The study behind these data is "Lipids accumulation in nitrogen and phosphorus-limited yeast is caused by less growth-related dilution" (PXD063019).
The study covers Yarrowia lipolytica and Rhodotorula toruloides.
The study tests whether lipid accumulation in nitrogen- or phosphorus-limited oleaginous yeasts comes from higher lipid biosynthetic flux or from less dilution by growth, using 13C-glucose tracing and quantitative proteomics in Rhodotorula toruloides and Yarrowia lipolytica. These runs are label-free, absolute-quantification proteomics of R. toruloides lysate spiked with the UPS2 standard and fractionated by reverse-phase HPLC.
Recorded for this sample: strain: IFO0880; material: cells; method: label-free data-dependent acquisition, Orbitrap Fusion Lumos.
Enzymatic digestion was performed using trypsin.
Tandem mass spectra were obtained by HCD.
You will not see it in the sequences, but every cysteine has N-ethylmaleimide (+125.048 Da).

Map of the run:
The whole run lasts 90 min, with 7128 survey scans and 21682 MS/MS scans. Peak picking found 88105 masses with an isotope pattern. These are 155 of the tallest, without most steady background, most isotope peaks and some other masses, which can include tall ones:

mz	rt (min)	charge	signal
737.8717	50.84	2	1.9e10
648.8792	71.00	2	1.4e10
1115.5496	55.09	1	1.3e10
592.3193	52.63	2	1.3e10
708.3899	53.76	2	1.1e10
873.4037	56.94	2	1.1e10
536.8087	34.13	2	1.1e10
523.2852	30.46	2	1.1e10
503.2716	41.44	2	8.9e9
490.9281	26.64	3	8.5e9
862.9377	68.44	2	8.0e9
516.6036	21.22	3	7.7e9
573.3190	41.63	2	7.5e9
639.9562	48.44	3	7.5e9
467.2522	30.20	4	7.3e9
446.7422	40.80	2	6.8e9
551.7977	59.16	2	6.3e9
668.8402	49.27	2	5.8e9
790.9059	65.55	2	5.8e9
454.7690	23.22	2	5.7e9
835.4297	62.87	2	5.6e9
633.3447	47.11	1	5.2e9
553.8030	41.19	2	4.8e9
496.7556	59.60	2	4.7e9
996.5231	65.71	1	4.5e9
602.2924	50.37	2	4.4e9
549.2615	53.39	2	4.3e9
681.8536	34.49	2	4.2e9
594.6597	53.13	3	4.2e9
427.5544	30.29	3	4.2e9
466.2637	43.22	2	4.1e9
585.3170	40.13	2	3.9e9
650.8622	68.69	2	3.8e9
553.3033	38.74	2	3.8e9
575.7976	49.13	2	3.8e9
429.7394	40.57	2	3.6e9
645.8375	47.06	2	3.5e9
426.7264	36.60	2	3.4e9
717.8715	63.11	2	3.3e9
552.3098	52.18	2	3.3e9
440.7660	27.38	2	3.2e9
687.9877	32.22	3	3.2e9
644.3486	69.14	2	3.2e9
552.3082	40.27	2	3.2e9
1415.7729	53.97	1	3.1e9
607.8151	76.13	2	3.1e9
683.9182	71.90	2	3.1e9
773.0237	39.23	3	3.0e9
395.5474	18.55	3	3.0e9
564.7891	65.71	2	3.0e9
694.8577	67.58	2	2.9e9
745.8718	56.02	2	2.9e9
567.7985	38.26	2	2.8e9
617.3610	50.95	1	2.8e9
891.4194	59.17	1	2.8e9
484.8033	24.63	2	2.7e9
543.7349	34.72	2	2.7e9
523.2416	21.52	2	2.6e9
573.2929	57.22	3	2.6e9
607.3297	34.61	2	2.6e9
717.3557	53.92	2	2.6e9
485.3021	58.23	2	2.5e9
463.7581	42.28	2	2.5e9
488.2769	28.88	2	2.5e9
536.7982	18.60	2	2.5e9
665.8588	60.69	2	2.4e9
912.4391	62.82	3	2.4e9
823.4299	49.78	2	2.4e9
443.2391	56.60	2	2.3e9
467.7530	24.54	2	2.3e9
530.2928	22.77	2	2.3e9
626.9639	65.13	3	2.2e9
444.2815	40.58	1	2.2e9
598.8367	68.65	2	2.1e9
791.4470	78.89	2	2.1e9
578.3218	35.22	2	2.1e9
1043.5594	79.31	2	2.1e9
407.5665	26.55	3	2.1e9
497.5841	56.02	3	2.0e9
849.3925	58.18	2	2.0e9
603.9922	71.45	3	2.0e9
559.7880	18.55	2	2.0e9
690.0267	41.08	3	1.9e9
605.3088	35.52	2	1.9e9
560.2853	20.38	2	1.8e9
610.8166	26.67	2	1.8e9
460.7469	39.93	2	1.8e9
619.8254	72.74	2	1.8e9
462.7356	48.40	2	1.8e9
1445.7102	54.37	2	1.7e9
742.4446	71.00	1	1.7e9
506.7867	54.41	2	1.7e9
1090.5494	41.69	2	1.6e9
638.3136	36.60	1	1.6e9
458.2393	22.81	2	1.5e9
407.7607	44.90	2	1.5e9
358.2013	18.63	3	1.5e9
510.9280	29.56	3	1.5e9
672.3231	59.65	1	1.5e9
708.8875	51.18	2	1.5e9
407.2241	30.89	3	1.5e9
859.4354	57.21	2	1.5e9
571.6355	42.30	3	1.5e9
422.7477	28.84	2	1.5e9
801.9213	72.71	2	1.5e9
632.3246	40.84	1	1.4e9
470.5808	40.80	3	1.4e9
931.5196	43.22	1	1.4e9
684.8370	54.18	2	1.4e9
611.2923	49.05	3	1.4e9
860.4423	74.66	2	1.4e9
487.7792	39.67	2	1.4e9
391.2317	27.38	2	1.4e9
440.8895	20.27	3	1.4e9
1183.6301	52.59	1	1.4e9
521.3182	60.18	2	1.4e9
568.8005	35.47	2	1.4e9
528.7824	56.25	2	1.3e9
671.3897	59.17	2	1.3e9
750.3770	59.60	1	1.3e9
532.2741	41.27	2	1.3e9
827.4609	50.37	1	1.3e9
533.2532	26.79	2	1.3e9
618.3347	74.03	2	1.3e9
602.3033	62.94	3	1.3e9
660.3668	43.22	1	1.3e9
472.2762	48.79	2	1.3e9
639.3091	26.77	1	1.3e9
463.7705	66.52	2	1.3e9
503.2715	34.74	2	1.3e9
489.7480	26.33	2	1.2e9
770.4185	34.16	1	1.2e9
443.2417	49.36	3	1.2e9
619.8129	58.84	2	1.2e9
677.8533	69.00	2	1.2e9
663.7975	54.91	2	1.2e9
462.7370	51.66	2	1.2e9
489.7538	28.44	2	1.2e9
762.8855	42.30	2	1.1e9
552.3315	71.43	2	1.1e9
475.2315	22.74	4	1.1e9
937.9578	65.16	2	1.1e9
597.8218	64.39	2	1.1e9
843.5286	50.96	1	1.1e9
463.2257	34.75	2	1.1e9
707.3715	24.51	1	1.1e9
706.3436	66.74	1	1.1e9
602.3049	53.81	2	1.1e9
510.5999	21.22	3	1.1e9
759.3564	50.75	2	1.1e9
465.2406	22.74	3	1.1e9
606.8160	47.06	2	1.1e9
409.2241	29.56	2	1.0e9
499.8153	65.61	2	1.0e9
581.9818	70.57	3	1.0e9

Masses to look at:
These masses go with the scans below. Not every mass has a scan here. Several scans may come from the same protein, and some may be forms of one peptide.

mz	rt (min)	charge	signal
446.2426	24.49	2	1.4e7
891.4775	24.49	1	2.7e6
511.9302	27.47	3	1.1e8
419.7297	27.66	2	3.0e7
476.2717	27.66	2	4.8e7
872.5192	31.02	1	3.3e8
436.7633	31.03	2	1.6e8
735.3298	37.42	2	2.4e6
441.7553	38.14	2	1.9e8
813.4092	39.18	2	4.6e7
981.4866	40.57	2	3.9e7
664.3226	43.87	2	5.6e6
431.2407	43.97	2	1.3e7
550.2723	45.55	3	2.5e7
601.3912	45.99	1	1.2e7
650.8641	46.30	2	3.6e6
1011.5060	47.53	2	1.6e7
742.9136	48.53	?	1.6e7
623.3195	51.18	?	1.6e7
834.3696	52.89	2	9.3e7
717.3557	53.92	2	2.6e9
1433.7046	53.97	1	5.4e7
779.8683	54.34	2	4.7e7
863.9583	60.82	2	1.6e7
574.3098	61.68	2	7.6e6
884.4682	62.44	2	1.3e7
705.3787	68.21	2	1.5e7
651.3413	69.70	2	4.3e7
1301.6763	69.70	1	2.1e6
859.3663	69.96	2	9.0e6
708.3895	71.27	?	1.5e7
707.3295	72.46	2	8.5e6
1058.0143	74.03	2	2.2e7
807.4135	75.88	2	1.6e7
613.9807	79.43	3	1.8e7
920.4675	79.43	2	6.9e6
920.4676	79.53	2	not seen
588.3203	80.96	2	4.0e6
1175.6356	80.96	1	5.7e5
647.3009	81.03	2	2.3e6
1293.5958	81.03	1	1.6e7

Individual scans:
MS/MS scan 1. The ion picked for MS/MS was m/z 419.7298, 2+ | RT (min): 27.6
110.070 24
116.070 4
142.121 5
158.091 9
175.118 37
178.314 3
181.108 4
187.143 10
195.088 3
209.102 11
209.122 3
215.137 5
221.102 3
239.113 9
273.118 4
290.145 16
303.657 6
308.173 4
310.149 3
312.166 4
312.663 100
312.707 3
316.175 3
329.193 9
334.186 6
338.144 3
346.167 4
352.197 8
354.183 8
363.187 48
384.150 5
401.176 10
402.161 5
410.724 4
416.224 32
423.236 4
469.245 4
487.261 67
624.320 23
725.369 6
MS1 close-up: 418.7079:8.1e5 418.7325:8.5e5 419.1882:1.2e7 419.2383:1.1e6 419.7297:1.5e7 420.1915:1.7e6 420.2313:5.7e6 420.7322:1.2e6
Rank 1: ITHASPGR
Estimated probability: 99%
Protein: BY PROTMAP: gi|647403498|emb|CDR49612.1| RHTO0S28e01662g1_1 [Rhodosporidium toruloides] (FGENESH: predicted gene_5.199, A0A0K3CD26)
Identified fragments: 110.070 immonium H, 158.091 y1-NH3, 175.118 y1, 181.108 int(HA-CO), 187.143 a2, 209.102 int(HA), 215.137 b2, 221.102 int(TH-H2O), 239.113 int(TH), 303.657 y6-H2O 2+, 310.149 int(THA), 312.166 y3-NH3, 312.663 y6 2+, 329.193 y3, 334.186 b3-H2O, 352.197 b3, 354.183 y7-H2O 2+, 363.187 y7 2+, 410.724 parent-H2O 2+, 416.224 y4, 423.236 b4, 487.261 y5, 624.320 y6, 725.369 y7

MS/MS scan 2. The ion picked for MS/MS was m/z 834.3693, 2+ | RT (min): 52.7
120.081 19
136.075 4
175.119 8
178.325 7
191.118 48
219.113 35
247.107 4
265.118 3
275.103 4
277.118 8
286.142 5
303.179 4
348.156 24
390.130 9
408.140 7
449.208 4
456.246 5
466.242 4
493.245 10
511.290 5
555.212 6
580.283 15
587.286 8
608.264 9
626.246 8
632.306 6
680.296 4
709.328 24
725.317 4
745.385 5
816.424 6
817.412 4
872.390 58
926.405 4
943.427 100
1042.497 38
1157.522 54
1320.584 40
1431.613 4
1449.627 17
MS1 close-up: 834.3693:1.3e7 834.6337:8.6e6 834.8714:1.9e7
Rank 1: AFEYDVAYENYQR
Estimated probability: 99%
Protein: Structural maintenance of chromosomes protein 5 (FGENESH: predicted gene_5.146, A0A0K3CDW1)
Identified fragments: 120.081 immonium F, 136.075 immonium Y, 175.119 y1, 191.118 a2, 219.113 b2, 277.118 int(FE), 286.142 int(DVA), 303.179 y2, 348.156 b3, 390.130 int(EYD-H2O), 408.140 int(EYD), 466.242 y3, 555.212 int(FEYD), 580.283 y4, 626.246 b5, 709.328 y5, 725.317 b6, 872.390 y6, 926.405 y7-NH3, 943.427 y7, 1042.497 y8, 1157.522 y9, 1320.584 y10, 1431.613 y11-H2O, 1449.627 y11

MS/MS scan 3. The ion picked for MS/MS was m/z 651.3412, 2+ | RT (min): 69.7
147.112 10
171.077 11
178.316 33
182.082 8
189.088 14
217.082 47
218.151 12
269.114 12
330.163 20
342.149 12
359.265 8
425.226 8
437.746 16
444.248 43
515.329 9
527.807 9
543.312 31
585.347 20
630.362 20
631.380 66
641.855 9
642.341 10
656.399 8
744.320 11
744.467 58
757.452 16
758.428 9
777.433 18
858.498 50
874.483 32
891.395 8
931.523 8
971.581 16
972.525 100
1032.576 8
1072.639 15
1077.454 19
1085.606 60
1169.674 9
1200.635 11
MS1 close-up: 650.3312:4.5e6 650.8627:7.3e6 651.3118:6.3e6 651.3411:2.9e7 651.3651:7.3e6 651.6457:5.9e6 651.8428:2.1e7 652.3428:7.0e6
Rank 1: TDLCLSNALVK
Estimated probability: 99%
Protein: MICOS complex subunit MIC10 (RHTO0S_11e02564g, A0A061B6T0)
Identified fragments: 147.112 y1, 189.088 a2, 217.082 b2, 330.163 b3, 342.149 int(LC), 359.265 y3, 543.312 y9 2+, 631.380 y6, 642.341 parent-H2O 2+, 744.467 y7, 972.525 y8, 1085.606 y9, 1200.635 y10
Likely interfering peptide: TM(+15.99)VGHAMFGEPFDVQLR/3 at m/z 650.98, with 515.329 y4, 630.362 y5, 744.320 b7, 777.433 y6, 874.483 y7, 891.395 b8, 1077.454 b10

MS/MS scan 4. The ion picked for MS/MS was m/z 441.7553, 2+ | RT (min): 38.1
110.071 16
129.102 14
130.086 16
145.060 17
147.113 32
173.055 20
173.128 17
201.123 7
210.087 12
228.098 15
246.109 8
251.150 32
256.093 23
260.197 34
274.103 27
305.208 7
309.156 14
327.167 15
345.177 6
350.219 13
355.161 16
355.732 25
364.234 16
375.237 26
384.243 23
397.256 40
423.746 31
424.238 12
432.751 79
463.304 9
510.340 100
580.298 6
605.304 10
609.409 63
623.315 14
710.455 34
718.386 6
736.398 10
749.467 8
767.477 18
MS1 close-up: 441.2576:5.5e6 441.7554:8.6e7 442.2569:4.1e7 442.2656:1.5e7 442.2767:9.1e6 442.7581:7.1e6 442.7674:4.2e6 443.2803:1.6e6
Rank 1: DGTVLHLK
Estimated probability: 99%
Protein: RHTO0S12e04016g1_1 (FGENESH: predicted gene_14.100, A0A061BAK4)
Identified fragments: 110.071 immonium H, 129.102 y1-H2O, 130.086 y1-NH3, 145.060 a2, 147.113 y1, 173.055 b2, 173.128 int(TV-CO), 201.123 int(TV), 246.109 a3, 251.150 int(LH), 256.093 b3-H2O, 260.197 y2, 274.103 b3, 305.208 y5 2+, 350.219 int(VLH), 355.161 b4-H2O, 355.732 y6 2+, 364.234 int(LHL), 375.237 y7-H2O 2+, 384.243 y7 2+, 397.256 y3, 432.751 parent-H2O 2+, 463.304 int(VLHL), 510.340 y4, 605.304 b6-H2O, 609.409 y5, 623.315 b6, 710.455 y6, 718.386 b7-H2O, 736.398 b7, 749.467 y7-H2O, 767.477 y7

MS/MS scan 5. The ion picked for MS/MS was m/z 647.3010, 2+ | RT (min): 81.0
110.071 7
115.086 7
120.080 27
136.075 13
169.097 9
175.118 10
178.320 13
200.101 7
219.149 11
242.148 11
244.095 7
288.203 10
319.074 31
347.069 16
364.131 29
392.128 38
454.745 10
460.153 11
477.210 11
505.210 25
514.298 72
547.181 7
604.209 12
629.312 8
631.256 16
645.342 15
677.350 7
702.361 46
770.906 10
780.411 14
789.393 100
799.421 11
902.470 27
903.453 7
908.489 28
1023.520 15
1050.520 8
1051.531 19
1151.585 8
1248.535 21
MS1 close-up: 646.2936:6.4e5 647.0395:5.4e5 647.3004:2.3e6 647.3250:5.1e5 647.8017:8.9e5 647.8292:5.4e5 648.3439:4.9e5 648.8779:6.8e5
Rank 1: CYLSGMPELR
Estimated probability: 99%
Protein: RHTO0S01e05116g1_1 (RHTO0S_01e05116g, A0A061ADQ5)
Identified fragments: 136.075 immonium Y, 175.118 y1, 288.203 y2, 364.131 a2, 392.128 b2, 505.210 b3, 514.298 y4, 631.256 b5-H2O, 645.342 y5, 702.361 y6, 789.393 y7, 902.470 y8

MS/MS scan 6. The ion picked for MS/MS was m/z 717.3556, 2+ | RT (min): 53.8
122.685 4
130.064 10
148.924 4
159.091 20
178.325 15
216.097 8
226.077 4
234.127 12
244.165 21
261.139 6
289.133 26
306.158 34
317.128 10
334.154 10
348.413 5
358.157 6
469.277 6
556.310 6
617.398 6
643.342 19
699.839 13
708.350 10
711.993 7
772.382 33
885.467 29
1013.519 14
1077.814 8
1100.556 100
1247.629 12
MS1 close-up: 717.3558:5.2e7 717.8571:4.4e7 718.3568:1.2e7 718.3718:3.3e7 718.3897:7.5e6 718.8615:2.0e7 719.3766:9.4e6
Rank 1: WFSQLESSGPAPK
Estimated probability: 99%
Protein: RHTO0S12e04016g1_1 (FGENESH: predicted gene_14.100, A0A061BAK4)
Identified fragments: 159.091 immonium W, 216.097 int(SQ), 244.165 y2, 306.158 a2, 334.154 b2, 469.277 y5, 556.310 y6, 643.342 y7, 708.350 parent-H2O 2+, 772.382 y8, 885.467 y9, 1013.519 y10, 1100.556 y11, 1247.629 y12

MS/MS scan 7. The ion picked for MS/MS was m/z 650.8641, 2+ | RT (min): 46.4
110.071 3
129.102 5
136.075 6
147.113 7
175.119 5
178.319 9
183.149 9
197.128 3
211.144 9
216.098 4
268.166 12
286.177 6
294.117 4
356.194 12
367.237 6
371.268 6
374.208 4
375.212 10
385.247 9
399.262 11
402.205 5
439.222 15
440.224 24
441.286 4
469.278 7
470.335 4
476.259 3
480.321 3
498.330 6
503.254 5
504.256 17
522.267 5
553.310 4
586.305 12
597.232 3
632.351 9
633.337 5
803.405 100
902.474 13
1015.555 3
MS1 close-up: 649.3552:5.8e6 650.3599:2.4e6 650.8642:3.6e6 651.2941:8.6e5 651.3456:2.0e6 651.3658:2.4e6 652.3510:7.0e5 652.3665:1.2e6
Rank 1: LTALVPGSAATGSR
Estimated probability: 90%
Protein: Uncharacterized protein (FGENESH: predicted gene_7.310, A0A0K3CEB6)
Identified fragments: 175.119 y1, 197.128 b2-H2O, 216.098 int(GSA), 268.166 b3-H2O, 286.177 b3, 367.237 int(LVPG), 371.268 a4, 385.247 int(TALV), 399.262 b4, 402.205 y9 2+, 470.335 a5, 480.321 b5-H2O, 498.330 b5, 803.405 y9, 902.474 y10, 1015.555 y11

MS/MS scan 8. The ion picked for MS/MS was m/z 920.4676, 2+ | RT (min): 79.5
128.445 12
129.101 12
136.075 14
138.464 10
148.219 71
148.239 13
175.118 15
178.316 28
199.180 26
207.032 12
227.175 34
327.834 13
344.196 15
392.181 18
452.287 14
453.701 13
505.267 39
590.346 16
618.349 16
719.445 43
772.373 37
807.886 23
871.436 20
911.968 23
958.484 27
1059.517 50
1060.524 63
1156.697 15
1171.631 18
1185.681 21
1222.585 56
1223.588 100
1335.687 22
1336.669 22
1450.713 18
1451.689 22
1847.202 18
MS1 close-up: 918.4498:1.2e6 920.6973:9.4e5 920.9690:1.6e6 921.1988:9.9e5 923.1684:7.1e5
Rank 1: LLYDIYTSVSEMHLR
Estimated probability: 99%
Protein: Arginine methyl transferase (FGENESH: predicted gene_9.7, A0A0K3CK60)
Identified fragments: 136.075 immonium Y, 175.118 y1, 199.180 a2, 227.175 b2, 392.181 int(LYD), 505.267 b4, 618.349 b5, 772.373 y6, 871.436 y7, 911.968 parent-NH3 2+, 958.484 y8, 1059.517 y9, 1060.524 y9 M+1, 1222.585 y10, 1335.687 y11, 1450.713 y12

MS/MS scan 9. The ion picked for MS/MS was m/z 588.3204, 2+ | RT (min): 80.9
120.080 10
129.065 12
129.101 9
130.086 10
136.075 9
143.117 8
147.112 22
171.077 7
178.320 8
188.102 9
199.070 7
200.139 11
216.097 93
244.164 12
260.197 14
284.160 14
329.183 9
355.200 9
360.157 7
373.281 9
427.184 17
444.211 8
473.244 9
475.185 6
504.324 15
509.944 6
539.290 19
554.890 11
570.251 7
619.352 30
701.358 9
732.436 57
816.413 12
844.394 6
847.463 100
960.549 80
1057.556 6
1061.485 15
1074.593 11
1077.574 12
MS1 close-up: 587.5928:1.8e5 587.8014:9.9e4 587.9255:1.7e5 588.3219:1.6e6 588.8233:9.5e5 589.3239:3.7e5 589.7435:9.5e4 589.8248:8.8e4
Rank 1: TNLDLDMLLK
Estimated probability: 99%
Protein: WD-repeat protein mip1 (FGENESH: predicted gene_5.459, A0A0K3CDQ7)
Identified fragments: 129.101 y1-H2O, 130.086 y1-NH3, 147.112 y1, 188.102 a2, 199.070 b2-NH3, 216.097 b2, 260.197 y2, 329.183 b3, 360.157 int(LDM), 373.281 y3, 427.184 b4-NH3, 444.211 b4, 473.244 int(LDML), 475.185 int(DLDM), 504.324 y4, 539.290 b5-H2O, 619.352 y5, 732.436 y6, 847.463 y7, 960.549 y8, 1057.556 y9-NH3, 1074.593 y9

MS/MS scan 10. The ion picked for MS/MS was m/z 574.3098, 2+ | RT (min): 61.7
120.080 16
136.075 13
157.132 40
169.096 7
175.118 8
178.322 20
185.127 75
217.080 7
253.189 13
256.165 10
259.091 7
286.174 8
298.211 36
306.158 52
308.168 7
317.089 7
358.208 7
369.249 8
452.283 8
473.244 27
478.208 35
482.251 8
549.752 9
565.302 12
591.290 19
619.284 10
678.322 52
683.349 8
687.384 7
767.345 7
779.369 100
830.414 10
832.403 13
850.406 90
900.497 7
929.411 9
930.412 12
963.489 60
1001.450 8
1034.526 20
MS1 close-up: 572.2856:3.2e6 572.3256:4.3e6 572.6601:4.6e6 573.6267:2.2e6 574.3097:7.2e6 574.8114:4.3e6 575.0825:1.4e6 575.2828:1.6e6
Rank 1: ALIASM(+15.99)LQER
Estimated probability: 65%
Protein: non-specific serine/threonine protein kinase (FGENESH: predicted gene_1.596, A0A0K3C8B4), if the peptide is right
Identified fragments: 157.132 a2, 175.118 y1, 185.127 b2, 298.211 b3, 369.249 b4, 473.244 y8-H2O 2+, 482.251 y8 2+, 565.302 parent-H2O 2+, 779.369 y6, 832.403 y7-H2O, 850.406 y7, 963.489 y8

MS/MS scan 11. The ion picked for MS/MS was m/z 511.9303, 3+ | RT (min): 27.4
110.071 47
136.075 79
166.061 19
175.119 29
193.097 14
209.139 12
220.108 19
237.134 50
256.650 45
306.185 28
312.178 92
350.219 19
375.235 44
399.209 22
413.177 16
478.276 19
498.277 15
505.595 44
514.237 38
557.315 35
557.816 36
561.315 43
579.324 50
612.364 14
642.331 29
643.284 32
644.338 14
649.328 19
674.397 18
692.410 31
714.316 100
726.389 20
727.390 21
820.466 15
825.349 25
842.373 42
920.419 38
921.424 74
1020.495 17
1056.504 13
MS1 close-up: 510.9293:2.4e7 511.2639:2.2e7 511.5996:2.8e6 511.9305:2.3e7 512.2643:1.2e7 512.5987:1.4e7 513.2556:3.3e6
Rank 1: VHLQTLQAESDHR
Estimated probability: 99%
Protein: Structural maintenance of chromosomes protein 5 (FGENESH: predicted gene_5.146, A0A0K3CDW1)
Identified fragments: 110.071 immonium H, 175.119 y1, 209.139 a2, 237.134 b2, 312.178 y2, 350.219 b3, 413.177 y7-NH3 2+, 478.276 b4, 514.237 y4, 561.315 b5-H2O, 579.324 b5, 643.284 y5, 649.328 y11 2+, 674.397 b6-H2O, 692.410 b6, 714.316 y6, 820.466 b7, 825.349 y7-NH3, 842.373 y7, 1056.504 y9
Likely interfering peptide: RQNVSGYDVHSLR/3 at m/z 510.93, with 375.235 y3, 399.209 b3, 498.277 b4, 642.331 b6, 726.389 y6, 920.419 b8

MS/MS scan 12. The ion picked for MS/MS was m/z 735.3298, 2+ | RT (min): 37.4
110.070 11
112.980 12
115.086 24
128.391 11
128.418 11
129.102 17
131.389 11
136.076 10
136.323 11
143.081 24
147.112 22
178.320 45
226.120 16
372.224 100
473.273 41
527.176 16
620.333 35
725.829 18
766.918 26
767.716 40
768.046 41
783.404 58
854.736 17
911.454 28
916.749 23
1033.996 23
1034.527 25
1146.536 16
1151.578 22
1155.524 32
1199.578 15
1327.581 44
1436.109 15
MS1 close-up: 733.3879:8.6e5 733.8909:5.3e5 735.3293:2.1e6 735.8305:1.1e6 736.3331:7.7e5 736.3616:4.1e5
Rank 1: AAGDDEQYFTPQK
Estimated probability: 99%
Protein: Uncharacterized protein (FGENESH: predicted gene_7.310, A0A0K3CEB6)
Identified fragments: 115.086 a2, 129.102 y1-H2O, 136.076 immonium Y, 143.081 b2, 147.112 y1, 226.120 int(PQ), 372.224 y3, 473.273 y4, 620.333 y5, 783.404 y6, 911.454 y7, 1155.524 y9, 1327.581 y11

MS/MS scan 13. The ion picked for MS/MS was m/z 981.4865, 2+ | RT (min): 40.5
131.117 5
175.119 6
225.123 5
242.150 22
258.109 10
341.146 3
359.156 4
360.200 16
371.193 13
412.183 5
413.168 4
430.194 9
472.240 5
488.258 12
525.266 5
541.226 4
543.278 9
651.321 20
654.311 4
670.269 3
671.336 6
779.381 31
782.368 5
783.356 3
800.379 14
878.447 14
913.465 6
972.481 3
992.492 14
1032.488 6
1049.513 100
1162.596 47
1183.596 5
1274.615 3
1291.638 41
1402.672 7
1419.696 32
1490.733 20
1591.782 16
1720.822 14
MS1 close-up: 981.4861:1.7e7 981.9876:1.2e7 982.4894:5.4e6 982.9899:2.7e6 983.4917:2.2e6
Rank 1: IQETAQEIGNVQYQGQR
Estimated probability: 99%
Protein: Structural maintenance of chromosomes protein 5 (FGENESH: predicted gene_5.146, A0A0K3CDW1)
Identified fragments: 175.119 y1, 225.123 b2-NH3, 242.150 b2, 258.109 int(QE), 341.146 int(QET-H2O), 359.156 int(QET), 360.200 y3, 371.193 b3, 430.194 int(QETA), 472.240 b4, 488.258 y4, 543.278 b5, 651.321 y5, 654.311 b6-NH3, 671.336 b6, 779.381 y6, 782.368 b7-H2O, 783.356 b7-NH3, 800.379 b7, 878.447 y7, 913.465 b8, 972.481 parent-H2O 2+, 992.492 y8, 1032.488 y9-NH3, 1049.513 y9, 1162.596 y10, 1183.596 b11, 1274.615 y11-NH3, 1291.638 y11, 1402.672 y12-NH3, 1419.696 y12, 1490.733 y13, 1591.782 y14, 1720.822 y15

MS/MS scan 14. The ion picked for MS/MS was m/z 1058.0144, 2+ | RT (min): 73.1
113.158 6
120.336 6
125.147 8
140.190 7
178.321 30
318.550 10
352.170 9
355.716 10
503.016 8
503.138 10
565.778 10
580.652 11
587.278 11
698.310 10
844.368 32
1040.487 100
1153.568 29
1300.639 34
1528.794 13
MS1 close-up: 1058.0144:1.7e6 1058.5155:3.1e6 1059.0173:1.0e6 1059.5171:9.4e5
Rank 1: STANNVEVFIPVPDDADSPK
Estimated probability: 90%
Protein: RHTO0S01e05116g1_1 (RHTO0S_01e05116g, A0A061ADQ5)
Identified fragments: 587.278 b6, 698.310 b7-H2O, 844.368 y8, 1040.487 y10, 1153.568 y11, 1300.639 y12

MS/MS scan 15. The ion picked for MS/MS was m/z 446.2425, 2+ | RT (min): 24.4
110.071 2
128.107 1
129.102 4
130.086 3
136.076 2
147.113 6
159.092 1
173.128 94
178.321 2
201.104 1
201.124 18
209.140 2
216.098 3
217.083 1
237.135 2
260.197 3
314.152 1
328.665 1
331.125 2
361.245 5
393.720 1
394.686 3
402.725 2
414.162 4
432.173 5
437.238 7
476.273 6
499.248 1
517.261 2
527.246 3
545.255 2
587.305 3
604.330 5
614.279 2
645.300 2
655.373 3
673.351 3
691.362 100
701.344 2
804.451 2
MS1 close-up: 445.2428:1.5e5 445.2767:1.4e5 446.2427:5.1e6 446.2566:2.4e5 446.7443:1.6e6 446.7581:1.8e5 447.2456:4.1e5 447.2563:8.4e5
Rank 1: SLSQDTIK
Estimated probability: 99%
Protein: Acyl carrier protein (RHTO0S_08e04808g, A0A061B1B7)
Identified fragments: 129.102 y1-H2O, 130.086 y1-NH3, 147.113 y1, 173.128 a2, 201.124 b2, 216.098 int(SQ), 217.083 int(DT), 260.197 y2, 331.125 int(SQD), 361.245 y3, 393.720 y7-H2O 2+, 402.725 y7 2+, 432.173 int(SQDT), 437.238 parent-H2O 2+, 476.273 y4, 587.305 y5-NH3, 604.330 y5, 614.279 b6-H2O, 673.351 y6-H2O, 691.362 y6, 804.451 y7

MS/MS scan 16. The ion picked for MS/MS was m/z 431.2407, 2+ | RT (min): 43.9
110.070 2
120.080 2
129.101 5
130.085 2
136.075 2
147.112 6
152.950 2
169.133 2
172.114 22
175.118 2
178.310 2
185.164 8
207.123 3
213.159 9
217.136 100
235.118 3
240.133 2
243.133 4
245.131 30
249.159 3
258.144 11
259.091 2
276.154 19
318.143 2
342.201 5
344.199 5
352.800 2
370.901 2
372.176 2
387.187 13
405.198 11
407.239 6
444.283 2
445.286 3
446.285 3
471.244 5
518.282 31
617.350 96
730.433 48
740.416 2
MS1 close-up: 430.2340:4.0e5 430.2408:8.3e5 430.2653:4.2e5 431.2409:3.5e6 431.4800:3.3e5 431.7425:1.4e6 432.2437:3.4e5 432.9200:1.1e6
Rank 1: MLVLEEK
Estimated probability: 99%
Protein: Arginine methyl transferase (FGENESH: predicted gene_9.7, A0A0K3CK60)
Identified fragments: 129.101 y1-H2O, 130.085 y1-NH3, 147.112 y1, 185.164 int(LV-CO), 213.159 int(LV), 217.136 a2, 243.133 int(LE), 245.131 b2, 258.144 y2-H2O, 259.091 int(EE), 276.154 y2, 342.201 int(VLE), 344.199 b3, 372.176 int(LEE), 387.187 y3-H2O, 405.198 y3, 471.244 int(VLEE), 518.282 y4, 617.350 y5, 730.433 y6

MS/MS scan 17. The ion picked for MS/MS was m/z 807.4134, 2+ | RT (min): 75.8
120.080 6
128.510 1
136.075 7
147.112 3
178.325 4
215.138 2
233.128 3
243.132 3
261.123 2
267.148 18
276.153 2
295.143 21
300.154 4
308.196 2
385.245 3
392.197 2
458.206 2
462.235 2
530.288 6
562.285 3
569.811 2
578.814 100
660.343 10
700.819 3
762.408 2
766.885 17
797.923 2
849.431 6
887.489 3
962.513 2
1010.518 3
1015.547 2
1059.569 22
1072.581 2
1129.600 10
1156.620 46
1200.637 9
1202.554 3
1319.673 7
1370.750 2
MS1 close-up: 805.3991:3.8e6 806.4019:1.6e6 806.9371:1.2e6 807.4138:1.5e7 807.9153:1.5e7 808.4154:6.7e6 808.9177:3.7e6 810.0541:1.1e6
Rank 1: FFYPPLSSLSQAEK
Estimated probability: 99%
Protein: Kinase (FGENESH: predicted gene_3.447, A0A0K3CC57)
Identified fragments: 120.080 immonium F, 136.075 immonium Y, 147.112 y1, 233.128 int(YP-CO), 261.123 int(YP), 267.148 a2, 276.153 y2, 295.143 b2, 308.196 int(PPL), 458.206 b3, 530.288 y10 2+, 562.285 y5, 569.811 y11-H2O 2+, 578.814 y11 2+, 660.343 y12 2+, 762.408 y7, 849.431 y8, 962.513 y9, 1059.569 y10, 1156.620 y11, 1319.673 y12

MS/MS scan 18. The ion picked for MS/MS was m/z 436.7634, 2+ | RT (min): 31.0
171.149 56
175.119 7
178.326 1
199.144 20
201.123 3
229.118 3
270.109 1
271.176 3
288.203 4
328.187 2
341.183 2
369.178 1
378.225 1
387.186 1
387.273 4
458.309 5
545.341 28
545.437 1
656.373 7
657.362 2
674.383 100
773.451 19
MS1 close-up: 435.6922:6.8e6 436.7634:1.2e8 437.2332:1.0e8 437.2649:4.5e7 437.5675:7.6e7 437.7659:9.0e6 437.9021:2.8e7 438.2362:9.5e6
Rank 1: VVESAVIR
Estimated probability: 99%
Protein: RHTO0S12e04016g1_1 (FGENESH: predicted gene_14.100, A0A061BAK4)
Identified fragments: 171.149 a2, 175.119 y1, 199.144 b2, 201.123 int(VE-CO), 229.118 int(VE), 271.176 y2-NH3, 288.203 y2, 328.187 b3, 378.225 y7-H2O 2+, 387.186 int(VESA), 387.273 y3, 458.309 y4, 545.341 y5, 656.373 y6-H2O, 657.362 y6-NH3, 674.383 y6, 773.451 y7

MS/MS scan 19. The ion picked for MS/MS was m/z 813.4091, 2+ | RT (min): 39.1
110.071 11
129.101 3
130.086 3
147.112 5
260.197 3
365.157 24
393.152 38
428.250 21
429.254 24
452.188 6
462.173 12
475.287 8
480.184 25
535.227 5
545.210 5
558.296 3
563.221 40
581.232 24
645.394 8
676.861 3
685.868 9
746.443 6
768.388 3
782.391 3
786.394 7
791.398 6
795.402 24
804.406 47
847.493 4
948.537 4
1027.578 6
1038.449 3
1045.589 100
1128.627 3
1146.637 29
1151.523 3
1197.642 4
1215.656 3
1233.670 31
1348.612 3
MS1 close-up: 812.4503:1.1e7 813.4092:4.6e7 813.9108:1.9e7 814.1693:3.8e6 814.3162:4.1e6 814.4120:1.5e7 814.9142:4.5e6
Rank 1: TN(-17.03)GHSTPTTTGLGGTIK
Estimated probability: 70%
Protein: WD-repeat protein mip1 (FGENESH: predicted gene_5.459, A0A0K3CDQ7), if the peptide is right
Identified fragments: 110.071 immonium H, 129.101 y1-H2O, 130.086 y1-NH3, 147.112 y1, 260.197 y2, 365.157 a4, 393.152 b4, 452.188 a5, 462.173 b5-H2O, 475.287 y5, 480.184 b5, 563.221 b6-H2O, 581.232 b6, 645.394 y7, 676.861 y14-H2O 2+, 685.868 y14 2+, 746.443 y8, 804.406 parent-H2O 2+, 847.493 y9, 948.537 y10, 1027.578 y11-H2O, 1038.449 b11, 1045.589 y11, 1128.627 y12-H2O, 1146.637 y12, 1151.523 b12, 1215.656 y13-H2O, 1233.670 y13, 1348.612 b15-H2O

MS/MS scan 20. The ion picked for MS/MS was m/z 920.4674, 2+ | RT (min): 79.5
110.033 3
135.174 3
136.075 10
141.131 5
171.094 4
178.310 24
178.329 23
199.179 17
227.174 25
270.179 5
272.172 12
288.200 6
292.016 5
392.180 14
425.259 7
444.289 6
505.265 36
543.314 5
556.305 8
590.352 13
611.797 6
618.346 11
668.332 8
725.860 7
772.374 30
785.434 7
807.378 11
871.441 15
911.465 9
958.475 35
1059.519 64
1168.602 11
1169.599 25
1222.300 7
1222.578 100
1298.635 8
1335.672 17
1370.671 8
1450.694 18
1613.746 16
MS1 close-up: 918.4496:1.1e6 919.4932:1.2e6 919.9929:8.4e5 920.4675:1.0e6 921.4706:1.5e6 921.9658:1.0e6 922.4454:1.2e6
The same precursor as scan 8 and at about the same time. Shared peaks include scan 8's b5, y6, y7, y8, y9, y10, y11 and y12.
Rank 1: LLYDIYTSVSEMHLR
Estimated probability: 99%
Protein: Arginine methyl transferase (FGENESH: predicted gene_9.7, A0A0K3CK60)
Identified fragments: 136.075 immonium Y, 199.179 a2, 227.174 b2, 288.200 y2, 392.180 int(LYD), 425.259 y3, 505.265 b4, 556.305 y4, 590.352 a5, 611.797 y10 2+, 618.346 b5, 668.332 y11 2+, 725.860 y12 2+, 772.374 y6, 807.378 y13 2+, 871.441 y7, 911.465 parent-H2O 2+, 958.475 y8, 1059.519 y9, 1222.578 y10, 1335.672 y11, 1450.694 y12, 1613.746 y13

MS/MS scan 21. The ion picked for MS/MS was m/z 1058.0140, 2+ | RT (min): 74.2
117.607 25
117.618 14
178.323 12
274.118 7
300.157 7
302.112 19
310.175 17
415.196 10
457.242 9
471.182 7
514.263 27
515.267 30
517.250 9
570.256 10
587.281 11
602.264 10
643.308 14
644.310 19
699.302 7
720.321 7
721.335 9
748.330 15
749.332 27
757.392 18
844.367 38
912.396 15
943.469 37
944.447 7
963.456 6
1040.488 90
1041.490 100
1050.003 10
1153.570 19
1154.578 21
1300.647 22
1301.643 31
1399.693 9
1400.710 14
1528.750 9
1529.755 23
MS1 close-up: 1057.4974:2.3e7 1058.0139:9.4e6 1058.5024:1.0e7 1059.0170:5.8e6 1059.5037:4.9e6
Same precursor as scan 14. The peaks in common include scan 14's b6, y8, y10, y11 and y12.
Rank 1: STANNVEVFIPVPDDADSPK
Estimated probability: 90%
Protein: RHTO0S01e05116g1_1 (RHTO0S_01e05116g, A0A061ADQ5)
Identified fragments: 471.182 b5-NH3, 570.256 b6-NH3, 587.281 b6, 844.367 y8, 944.447 b9-H2O, 1040.488 y10, 1041.490 y10 M+1, 1153.570 y11, 1154.578 b11-H2O, 1300.647 y12, 1301.643 y12 M+1, 1399.693 y13, 1528.750 y14

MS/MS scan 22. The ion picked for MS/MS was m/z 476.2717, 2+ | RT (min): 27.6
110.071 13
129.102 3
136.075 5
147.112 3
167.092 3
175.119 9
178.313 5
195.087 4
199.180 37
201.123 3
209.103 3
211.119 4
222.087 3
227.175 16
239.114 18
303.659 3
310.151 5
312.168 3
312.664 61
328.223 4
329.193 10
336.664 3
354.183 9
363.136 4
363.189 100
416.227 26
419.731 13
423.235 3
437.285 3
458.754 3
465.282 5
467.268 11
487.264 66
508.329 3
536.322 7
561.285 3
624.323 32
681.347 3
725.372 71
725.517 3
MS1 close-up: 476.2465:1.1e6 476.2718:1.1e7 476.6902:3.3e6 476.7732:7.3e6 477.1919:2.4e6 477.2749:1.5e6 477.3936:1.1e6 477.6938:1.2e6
Relative to scan 1, this peptide measures about 113.08 Da heavier. The two peak together, so the shorter may have broken off the longer in the ion source. Recurring here: that scan's y1, y3, y4, y5, y6, y6 2+, y7 and y7 2+. Moved by the same mass: that scan's b2 to 328.223 (b3 here), b3 to 465.282 (b4 here), b4 to 536.322 (b5 here).
Rank 1: LITHASPGR
Estimated probability: 99%
Protein: BY PROTMAP: gi|647403498|emb|CDR49612.1| RHTO0S28e01662g1_1 [Rhodosporidium toruloides] (FGENESH: predicted gene_5.199, A0A0K3CD26)
Identified fragments: 110.071 immonium H, 175.119 y1, 199.180 a2, 209.103 int(HA), 211.119 int(TH-CO), 227.175 b2, 239.114 int(TH), 303.659 y6-H2O 2+, 310.151 int(THA), 312.168 y3-NH3, 312.664 y6 2+, 328.223 b3, 329.193 y3, 354.183 y7-H2O 2+, 363.189 y7 2+, 416.227 y4, 419.731 y8 2+, 423.235 int(ITHA), 437.285 a4, 465.282 b4, 467.268 parent-H2O 2+, 487.264 y5, 508.329 a5, 536.322 b5, 624.323 y6, 725.372 y7

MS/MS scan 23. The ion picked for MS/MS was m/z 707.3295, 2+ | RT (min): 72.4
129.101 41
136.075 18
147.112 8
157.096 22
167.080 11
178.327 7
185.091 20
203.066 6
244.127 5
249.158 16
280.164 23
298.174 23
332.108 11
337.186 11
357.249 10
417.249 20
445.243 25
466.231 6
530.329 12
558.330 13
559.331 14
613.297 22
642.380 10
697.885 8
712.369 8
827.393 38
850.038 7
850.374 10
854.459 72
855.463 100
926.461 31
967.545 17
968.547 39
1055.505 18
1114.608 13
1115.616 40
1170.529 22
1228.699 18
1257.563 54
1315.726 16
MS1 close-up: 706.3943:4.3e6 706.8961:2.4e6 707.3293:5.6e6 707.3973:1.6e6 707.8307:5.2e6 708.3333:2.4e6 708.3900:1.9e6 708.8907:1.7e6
Rank 1: GVSDEVDVFEW(+3.99)K
Estimated probability: 90%
Protein: RHTO0S12e04016g1_1 (FGENESH: predicted gene_14.100, A0A061BAK4)
Identified fragments: 129.101 a2, 147.112 y1, 157.096 b2, 244.127 b3, 332.108 int(SDE), 337.186 y2, 466.231 y3, 613.297 y4, 712.369 y5, 827.393 y6, 926.461 y7, 1055.505 y8, 1170.529 y9, 1257.563 y10

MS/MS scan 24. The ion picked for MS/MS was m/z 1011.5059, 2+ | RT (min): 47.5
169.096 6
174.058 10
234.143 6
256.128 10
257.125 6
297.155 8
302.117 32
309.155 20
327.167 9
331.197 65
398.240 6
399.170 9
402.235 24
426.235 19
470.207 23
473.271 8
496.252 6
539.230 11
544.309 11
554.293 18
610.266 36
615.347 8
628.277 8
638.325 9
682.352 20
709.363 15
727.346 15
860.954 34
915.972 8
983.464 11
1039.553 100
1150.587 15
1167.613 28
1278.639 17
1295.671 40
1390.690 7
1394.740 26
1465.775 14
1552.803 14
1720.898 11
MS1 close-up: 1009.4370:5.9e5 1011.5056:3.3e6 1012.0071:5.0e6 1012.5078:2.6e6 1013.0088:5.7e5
Rank 1: (+42.01)-MQPASAVQQPAQQAAAAPSK
Estimated probability: 99%
Protein: BY PROTMAP: gi|647403498|emb|CDR49612.1| RHTO0S28e01662g1_1 [Rhodosporidium toruloides] (FGENESH: predicted gene_5.199, A0A0K3CD26)
Identified fragments: 169.096 int(PA), 174.058 b1, 234.143 y2, 256.128 int(PAS), 257.125 int(QQ), 297.155 int(QPA), 302.117 b2, 327.167 int(PASA), 331.197 y3, 399.170 b3, 402.235 y4, 426.235 int(PASAV), 470.207 b4, 473.271 y5, 496.252 int(PAQQA), 539.230 b5-H2O, 544.309 y6, 554.293 int(PASAVQ), 610.266 b6-H2O, 615.347 y7, 628.277 b6, 727.346 b7, 860.954 y18 2+, 915.972 y19-H2O 2+, 983.464 b9, 1039.553 y11, 1150.587 y12-NH3, 1167.613 y12, 1278.639 y13-NH3, 1295.671 y13, 1394.740 y14, 1465.775 y15, 1552.803 y16, 1720.898 y18

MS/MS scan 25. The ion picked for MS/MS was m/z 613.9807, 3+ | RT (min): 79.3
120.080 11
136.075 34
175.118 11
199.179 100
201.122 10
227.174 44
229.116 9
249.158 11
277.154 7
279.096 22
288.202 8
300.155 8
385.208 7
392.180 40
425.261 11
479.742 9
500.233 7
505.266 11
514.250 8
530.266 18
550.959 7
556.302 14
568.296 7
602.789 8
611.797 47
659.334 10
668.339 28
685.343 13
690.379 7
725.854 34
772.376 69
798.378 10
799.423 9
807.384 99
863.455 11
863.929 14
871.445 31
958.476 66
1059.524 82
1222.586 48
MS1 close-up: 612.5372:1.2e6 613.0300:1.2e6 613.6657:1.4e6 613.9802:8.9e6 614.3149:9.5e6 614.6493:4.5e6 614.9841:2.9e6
Same neutral mass as scan 20, at another charge and at about the same time. Shared peaks include that scan's y7, y8, y9, y10, y10 2+, y11 2+, y12 2+ and y13 2+.
Rank 1: LLYDIYTSVSEMHLR
Estimated probability: 99%
Protein: Arginine methyl transferase (FGENESH: predicted gene_9.7, A0A0K3CK60)
Identified fragments: 136.075 immonium Y, 175.118 y1, 199.179 a2, 201.122 int(DI-CO), 227.174 b2, 229.116 int(DI), 249.158 int(LY-CO), 277.154 int(LY), 279.096 int(YD), 288.202 y2, 392.180 int(LYD), 425.261 y3, 479.742 y8 2+, 505.266 b4, 530.266 y9 2+, 556.302 y4, 602.789 y10-H2O 2+, 611.797 y10 2+, 659.334 y11-H2O 2+, 668.339 y11 2+, 685.343 y5, 725.854 y12 2+, 772.376 y6, 798.378 y13-H2O 2+, 807.384 y13 2+, 863.929 y14 2+, 871.445 y7, 958.476 y8, 1059.524 y9, 1222.586 y10

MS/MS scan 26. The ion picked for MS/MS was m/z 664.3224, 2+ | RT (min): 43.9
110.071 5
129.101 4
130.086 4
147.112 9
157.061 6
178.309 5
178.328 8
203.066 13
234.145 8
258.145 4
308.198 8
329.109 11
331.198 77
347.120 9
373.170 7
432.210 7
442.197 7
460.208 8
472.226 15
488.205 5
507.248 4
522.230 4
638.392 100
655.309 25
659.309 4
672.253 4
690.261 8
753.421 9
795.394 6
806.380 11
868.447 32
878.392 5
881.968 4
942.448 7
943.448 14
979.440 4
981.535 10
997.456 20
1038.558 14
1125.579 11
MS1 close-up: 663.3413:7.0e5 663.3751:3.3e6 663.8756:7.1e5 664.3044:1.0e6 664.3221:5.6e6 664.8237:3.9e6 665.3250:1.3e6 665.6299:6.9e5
Rank 1: SDSGLDDPPLPSK
Estimated probability: 99%
Protein: Uncharacterized protein (FGENESH: predicted gene_1.381, A0A0K3C7R3)
Identified fragments: 129.101 y1-H2O, 130.086 y1-NH3, 147.112 y1, 203.066 b2, 234.145 y2, 258.145 int(SGL), 308.198 int(PPL), 329.109 b4-H2O, 331.198 y3, 347.120 b4, 432.210 a5, 442.197 b5-H2O, 460.208 b5, 638.392 y6, 655.309 parent-H2O 2+, 672.253 b7-H2O, 690.261 b7, 753.421 y7, 868.447 y8, 979.440 b10-H2O, 981.535 y9, 997.456 b10, 1038.558 y10, 1125.579 y11

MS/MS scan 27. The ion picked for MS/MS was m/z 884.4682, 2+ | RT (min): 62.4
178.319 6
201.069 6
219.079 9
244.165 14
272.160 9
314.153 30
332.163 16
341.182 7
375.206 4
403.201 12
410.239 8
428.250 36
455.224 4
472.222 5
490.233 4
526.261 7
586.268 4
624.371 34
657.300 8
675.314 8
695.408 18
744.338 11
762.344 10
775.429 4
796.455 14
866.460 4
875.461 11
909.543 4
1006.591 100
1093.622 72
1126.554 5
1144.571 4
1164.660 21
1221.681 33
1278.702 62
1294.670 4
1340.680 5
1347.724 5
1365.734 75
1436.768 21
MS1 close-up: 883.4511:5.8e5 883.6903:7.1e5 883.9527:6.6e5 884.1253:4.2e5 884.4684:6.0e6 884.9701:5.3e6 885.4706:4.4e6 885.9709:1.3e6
Rank 1: MSLASGGASPLTAPVPSPK
Estimated probability: 99%
Protein: non-specific serine/threonine protein kinase (FGENESH: predicted gene_1.596, A0A0K3C8B4)
Identified fragments: 201.069 b2-H2O, 219.079 b2, 244.165 y2, 272.160 int(SLA), 314.153 b3-H2O, 332.163 b3, 375.206 a4, 403.201 b4, 410.239 y4-H2O, 428.250 y4, 472.222 b5-H2O, 490.233 b5, 586.268 b7-H2O, 624.371 y6, 657.300 b8-H2O, 675.314 b8, 695.408 y7, 744.338 b9-H2O, 762.344 b9, 775.429 y17 2+, 796.455 y8, 875.461 parent-H2O 2+, 909.543 y9, 1006.591 y10, 1093.622 y11, 1126.554 b13-H2O, 1144.571 b13, 1164.660 y12, 1221.681 y13, 1278.702 y14, 1340.680 b15, 1347.724 y15-H2O, 1365.734 y15, 1436.768 y16

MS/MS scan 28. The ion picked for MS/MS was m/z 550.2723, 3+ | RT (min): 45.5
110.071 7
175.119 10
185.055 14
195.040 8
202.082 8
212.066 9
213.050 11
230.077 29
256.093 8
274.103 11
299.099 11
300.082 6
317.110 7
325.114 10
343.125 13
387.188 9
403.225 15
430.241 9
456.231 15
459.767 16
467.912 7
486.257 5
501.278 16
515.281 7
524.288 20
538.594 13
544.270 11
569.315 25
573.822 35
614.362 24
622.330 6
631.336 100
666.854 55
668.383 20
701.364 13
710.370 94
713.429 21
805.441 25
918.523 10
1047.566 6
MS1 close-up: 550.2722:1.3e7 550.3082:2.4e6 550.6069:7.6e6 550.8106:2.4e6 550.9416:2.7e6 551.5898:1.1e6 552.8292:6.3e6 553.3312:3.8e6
Rank 1: DNSADVELHVLSGHR
Estimated probability: 99%
Protein: Structural maintenance of chromosomes protein 5 (FGENESH: predicted gene_5.146, A0A0K3CDW1)
Identified fragments: 110.071 immonium H, 175.119 y1, 202.082 a2, 212.066 b2-H2O, 213.050 b2-NH3, 230.077 b2, 256.093 int(SAD-H2O), 274.103 int(SAD), 299.099 b3-H2O, 300.082 b3-NH3, 317.110 b3, 403.225 y7 2+, 456.231 y4, 459.767 y8 2+, 515.281 y9-H2O 2+, 524.288 y9 2+, 544.270 parent-H2O 3+, 569.315 y5, 573.822 y10 2+, 622.330 y11-H2O 2+, 631.336 y11 2+, 666.854 y12 2+, 668.383 y6, 701.364 y13-H2O 2+, 710.370 y13 2+, 805.441 y7, 918.523 y8, 1047.566 y9

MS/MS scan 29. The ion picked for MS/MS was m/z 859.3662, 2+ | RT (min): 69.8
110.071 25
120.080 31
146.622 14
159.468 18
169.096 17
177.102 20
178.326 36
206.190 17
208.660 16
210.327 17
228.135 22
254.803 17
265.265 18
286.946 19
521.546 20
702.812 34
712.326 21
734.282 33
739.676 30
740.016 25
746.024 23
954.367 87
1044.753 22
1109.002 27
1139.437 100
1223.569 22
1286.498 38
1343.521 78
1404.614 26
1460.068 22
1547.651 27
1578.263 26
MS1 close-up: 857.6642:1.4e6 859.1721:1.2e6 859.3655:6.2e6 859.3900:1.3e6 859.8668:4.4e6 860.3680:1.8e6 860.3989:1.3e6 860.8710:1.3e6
Rank 1: GLGFGFGQGYSDCER
Estimated probability: 99%
Protein: MICOS complex subunit MIC10 (RHTO0S_11e02564g, A0A061B6T0)
Identified fragments: 120.080 immonium F, 228.135 b3, 734.282 y5, 954.367 y7, 1139.437 y9, 1286.498 y10, 1343.521 y11, 1547.651 y13

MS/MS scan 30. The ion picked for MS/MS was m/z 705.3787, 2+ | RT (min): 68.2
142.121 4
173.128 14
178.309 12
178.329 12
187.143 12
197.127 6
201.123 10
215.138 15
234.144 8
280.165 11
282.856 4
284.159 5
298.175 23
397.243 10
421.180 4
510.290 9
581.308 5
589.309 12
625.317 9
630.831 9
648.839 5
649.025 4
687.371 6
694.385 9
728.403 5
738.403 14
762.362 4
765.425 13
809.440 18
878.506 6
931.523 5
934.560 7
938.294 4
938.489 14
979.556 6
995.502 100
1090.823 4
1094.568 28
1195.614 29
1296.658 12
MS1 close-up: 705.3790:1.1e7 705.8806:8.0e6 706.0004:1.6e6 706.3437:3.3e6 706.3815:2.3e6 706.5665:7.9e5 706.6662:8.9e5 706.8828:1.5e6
Rank 1: ITTVGEAIDYISK
Estimated probability: 99%
Protein: Acyl carrier protein (RHTO0S_08e04808g, A0A061B1B7)
Identified fragments: 173.128 int(TV-CO), 187.143 a2, 197.127 b2-H2O, 201.123 int(TV), 215.138 b2, 234.144 y2, 298.175 b3-H2O, 397.243 b4-H2O, 510.290 y4, 589.309 y11-H2O 2+, 625.317 y5, 648.839 y12 2+, 738.403 y6, 809.440 y7, 938.489 y8, 995.502 y9, 1094.568 y10, 1195.614 y11, 1296.658 y12

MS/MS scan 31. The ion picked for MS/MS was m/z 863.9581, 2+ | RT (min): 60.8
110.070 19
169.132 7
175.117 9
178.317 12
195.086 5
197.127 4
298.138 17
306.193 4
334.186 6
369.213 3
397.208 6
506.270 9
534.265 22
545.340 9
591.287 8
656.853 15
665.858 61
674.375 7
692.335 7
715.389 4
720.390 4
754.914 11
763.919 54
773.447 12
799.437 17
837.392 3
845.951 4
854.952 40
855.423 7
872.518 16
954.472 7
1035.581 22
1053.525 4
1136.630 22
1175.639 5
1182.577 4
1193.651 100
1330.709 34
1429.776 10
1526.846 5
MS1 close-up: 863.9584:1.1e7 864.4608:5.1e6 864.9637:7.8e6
Compared with scan 18, the neutral mass is about 854.39 Da heavier. Recurring here: that scan's y1, y5, y6 and y7. Shifted by that mass: that scan's b2 to 1053.525 (b10 here), b3 to 1182.577 (b11 here).
Rank 1: (+42.01)-SAPVHGTYVVESAVIR
Estimated probability: 99%
Protein: RHTO0S12e04016g1_1 (FGENESH: predicted gene_14.100, A0A061BAK4)
Identified fragments: 110.070 immonium H, 169.132 int(PV-CO), 175.117 y1, 195.086 int(HG), 197.127 int(PV), 298.138 b3, 334.186 int(PVH), 369.213 a4, 397.208 b4, 506.270 a5, 534.265 b5, 545.340 y5, 591.287 b6, 656.853 y12-H2O 2+, 665.858 y12 2+, 674.375 y6, 692.335 b7, 715.389 y13 2+, 754.914 y14-H2O 2+, 763.919 y14 2+, 773.447 y7, 799.437 y15 2+, 837.392 b8-H2O, 854.952 parent-H2O 2+, 872.518 y8, 954.472 b9, 1035.581 y9, 1053.525 b10, 1136.630 y10, 1175.639 y11-H2O, 1182.577 b11, 1193.651 y11, 1330.709 y12, 1429.776 y13

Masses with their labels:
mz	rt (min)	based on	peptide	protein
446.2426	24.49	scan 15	SLSQDTIK	Acyl carrier protein (A0A061B1B7)
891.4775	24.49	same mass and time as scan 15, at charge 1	SLSQDTIK	Acyl carrier protein (A0A061B1B7)
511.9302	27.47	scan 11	VHLQTLQAESDHR	Structural maintenance of chromosomes protein 5 (A0A0K3CDW1)
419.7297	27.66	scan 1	ITHASPGR	BY PROTMAP: gi|647403498|emb|CDR49612.1| RHTO0S28e01662g1_1 [Rhodosporidium toruloides] (A0A0K3CD26)
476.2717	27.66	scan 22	LITHASPGR	BY PROTMAP: gi|647403498|emb|CDR49612.1| RHTO0S28e01662g1_1 [Rhodosporidium toruloides] (A0A0K3CD26)
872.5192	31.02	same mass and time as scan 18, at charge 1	VVESAVIR	RHTO0S12e04016g1_1 (A0A061BAK4)
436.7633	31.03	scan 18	VVESAVIR	RHTO0S12e04016g1_1 (A0A061BAK4)
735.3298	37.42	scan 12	AAGDDEQYFTPQK	Uncharacterized protein (A0A0K3CEB6)
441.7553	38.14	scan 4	DGTVLHLK	RHTO0S12e04016g1_1 (A0A061BAK4)
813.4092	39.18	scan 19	TN(-17.03)GHSTPTTTGLGGTIK (uncertain)	WD-repeat protein mip1 (A0A0K3CDQ7), if the peptide is right
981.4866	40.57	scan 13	IQETAQEIGNVQYQGQR	Structural maintenance of chromosomes protein 5 (A0A0K3CDW1)
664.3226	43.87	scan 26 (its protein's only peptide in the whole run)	SDSGLDDPPLPSK	Uncharacterized protein (A0A0K3C7R3) (rests on one peptide)
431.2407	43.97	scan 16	MLVLEEK	Arginine methyl transferase (A0A0K3CK60)
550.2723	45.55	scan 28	DNSADVELHVLSGHR	Structural maintenance of chromosomes protein 5 (A0A0K3CDW1)
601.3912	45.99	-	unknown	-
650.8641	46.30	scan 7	LTALVPGSAATGSR	Uncharacterized protein (A0A0K3CEB6)
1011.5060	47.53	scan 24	(+42.01)-MQPASAVQQPAQQAAAAPSK	BY PROTMAP: gi|647403498|emb|CDR49612.1| RHTO0S28e01662g1_1 [Rhodosporidium toruloides] (A0A0K3CD26)
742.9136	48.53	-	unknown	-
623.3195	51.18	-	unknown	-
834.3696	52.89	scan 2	AFEYDVAYENYQR	Structural maintenance of chromosomes protein 5 (A0A0K3CDW1)
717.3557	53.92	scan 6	WFSQLESSGPAPK	RHTO0S12e04016g1_1 (A0A061BAK4)
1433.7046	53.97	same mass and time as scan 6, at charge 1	WFSQLESSGPAPK	RHTO0S12e04016g1_1 (A0A061BAK4)
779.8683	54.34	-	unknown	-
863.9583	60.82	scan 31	(+42.01)-SAPVHGTYVVESAVIR	RHTO0S12e04016g1_1 (A0A061BAK4)
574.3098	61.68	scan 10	ALIASM(+15.99)LQER (uncertain)	non-specific serine/threonine protein kinase (A0A0K3C8B4), if the peptide is right
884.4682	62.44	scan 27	MSLASGGASPLTAPVPSPK	non-specific serine/threonine protein kinase (A0A0K3C8B4)
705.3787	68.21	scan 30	ITTVGEAIDYISK	Acyl carrier protein (A0A061B1B7)
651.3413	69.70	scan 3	TDLCLSNALVK	MICOS complex subunit MIC10 (A0A061B6T0)
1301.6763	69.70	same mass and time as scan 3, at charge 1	TDLCLSNALVK	MICOS complex subunit MIC10 (A0A061B6T0)
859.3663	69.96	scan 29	GLGFGFGQGYSDCER	MICOS complex subunit MIC10 (A0A061B6T0)
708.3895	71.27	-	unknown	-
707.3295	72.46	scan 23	GVSDEVDVFEW(+3.99)K	RHTO0S12e04016g1_1 (A0A061BAK4)
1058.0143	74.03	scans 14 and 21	STANNVEVFIPVPDDADSPK	RHTO0S01e05116g1_1 (A0A061ADQ5)
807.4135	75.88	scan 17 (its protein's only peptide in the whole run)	FFYPPLSSLSQAEK	Kinase (A0A0K3CC57) (rests on one peptide)
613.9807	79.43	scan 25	LLYDIYTSVSEMHLR	Arginine methyl transferase (A0A0K3CK60)
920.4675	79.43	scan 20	LLYDIYTSVSEMHLR	Arginine methyl transferase (A0A0K3CK60)
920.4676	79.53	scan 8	LLYDIYTSVSEMHLR	Arginine methyl transferase (A0A0K3CK60)
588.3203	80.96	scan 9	TNLDLDMLLK	WD-repeat protein mip1 (A0A0K3CDQ7)
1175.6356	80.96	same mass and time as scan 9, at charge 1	TNLDLDMLLK	WD-repeat protein mip1 (A0A0K3CDQ7)
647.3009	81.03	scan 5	CYLSGMPELR	RHTO0S01e05116g1_1 (A0A061ADQ5)
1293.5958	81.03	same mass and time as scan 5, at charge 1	CYLSGMPELR	RHTO0S01e05116g1_1 (A0A061ADQ5)

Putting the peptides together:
- Scans 1, 22 and 24: 3 peptides of BY PROTMAP: gi|647403498|emb|CDR49612.1| RHTO0S28e01662g1_1 [Rhodosporidium toruloides] (FGENESH: predicted gene_5.199, A0A0K3CD26). These scans cover residues 1-20 and 314-322 of its 757 residues.
- Scans 2, 11, 13 and 28: 4 peptides of Structural maintenance of chromosomes protein 5 (FGENESH: predicted gene_5.146, A0A0K3CDW1). These scans cover residues 332-344, 477-493, 859-871 and 1053-1067 of its 1185 residues.
- Scans 3 and 29: 2 peptides of MICOS complex subunit MIC10 (RHTO0S_11e02564g, A0A061B6T0). These scans cover residues 25-35 and 61-75 of its 195 residues.
- Scans 4, 6, 18, 23 and 31: 5 peptides of RHTO0S12e04016g1_1 (FGENESH: predicted gene_14.100, A0A061BAK4). These scans cover residues 2-17, 35-59 and 62-69 of its 151 residues.
- Scans 5, 14 and 21: 2 peptides of RHTO0S01e05116g1_1 (RHTO0S_01e05116g, A0A061ADQ5). These scans cover residues 203-212 and 307-326 of its 439 residues.
- Scans 7 and 12: 2 peptides of Uncharacterized protein (FGENESH: predicted gene_7.310, A0A0K3CEB6). These scans cover residues 645-658 and 1237-1249 of its 1342 residues.
- Scans 8, 16, 20 and 25: 2 peptides of Arginine methyl transferase (FGENESH: predicted gene_9.7, A0A0K3CK60). These scans cover residues 59-65 and 368-382 of its 441 residues.
- Scans 15 and 30: 2 peptides of Acyl carrier protein (RHTO0S_08e04808g, A0A061B1B7). These scans cover residues 39-46 and 104-116 of its 121 residues.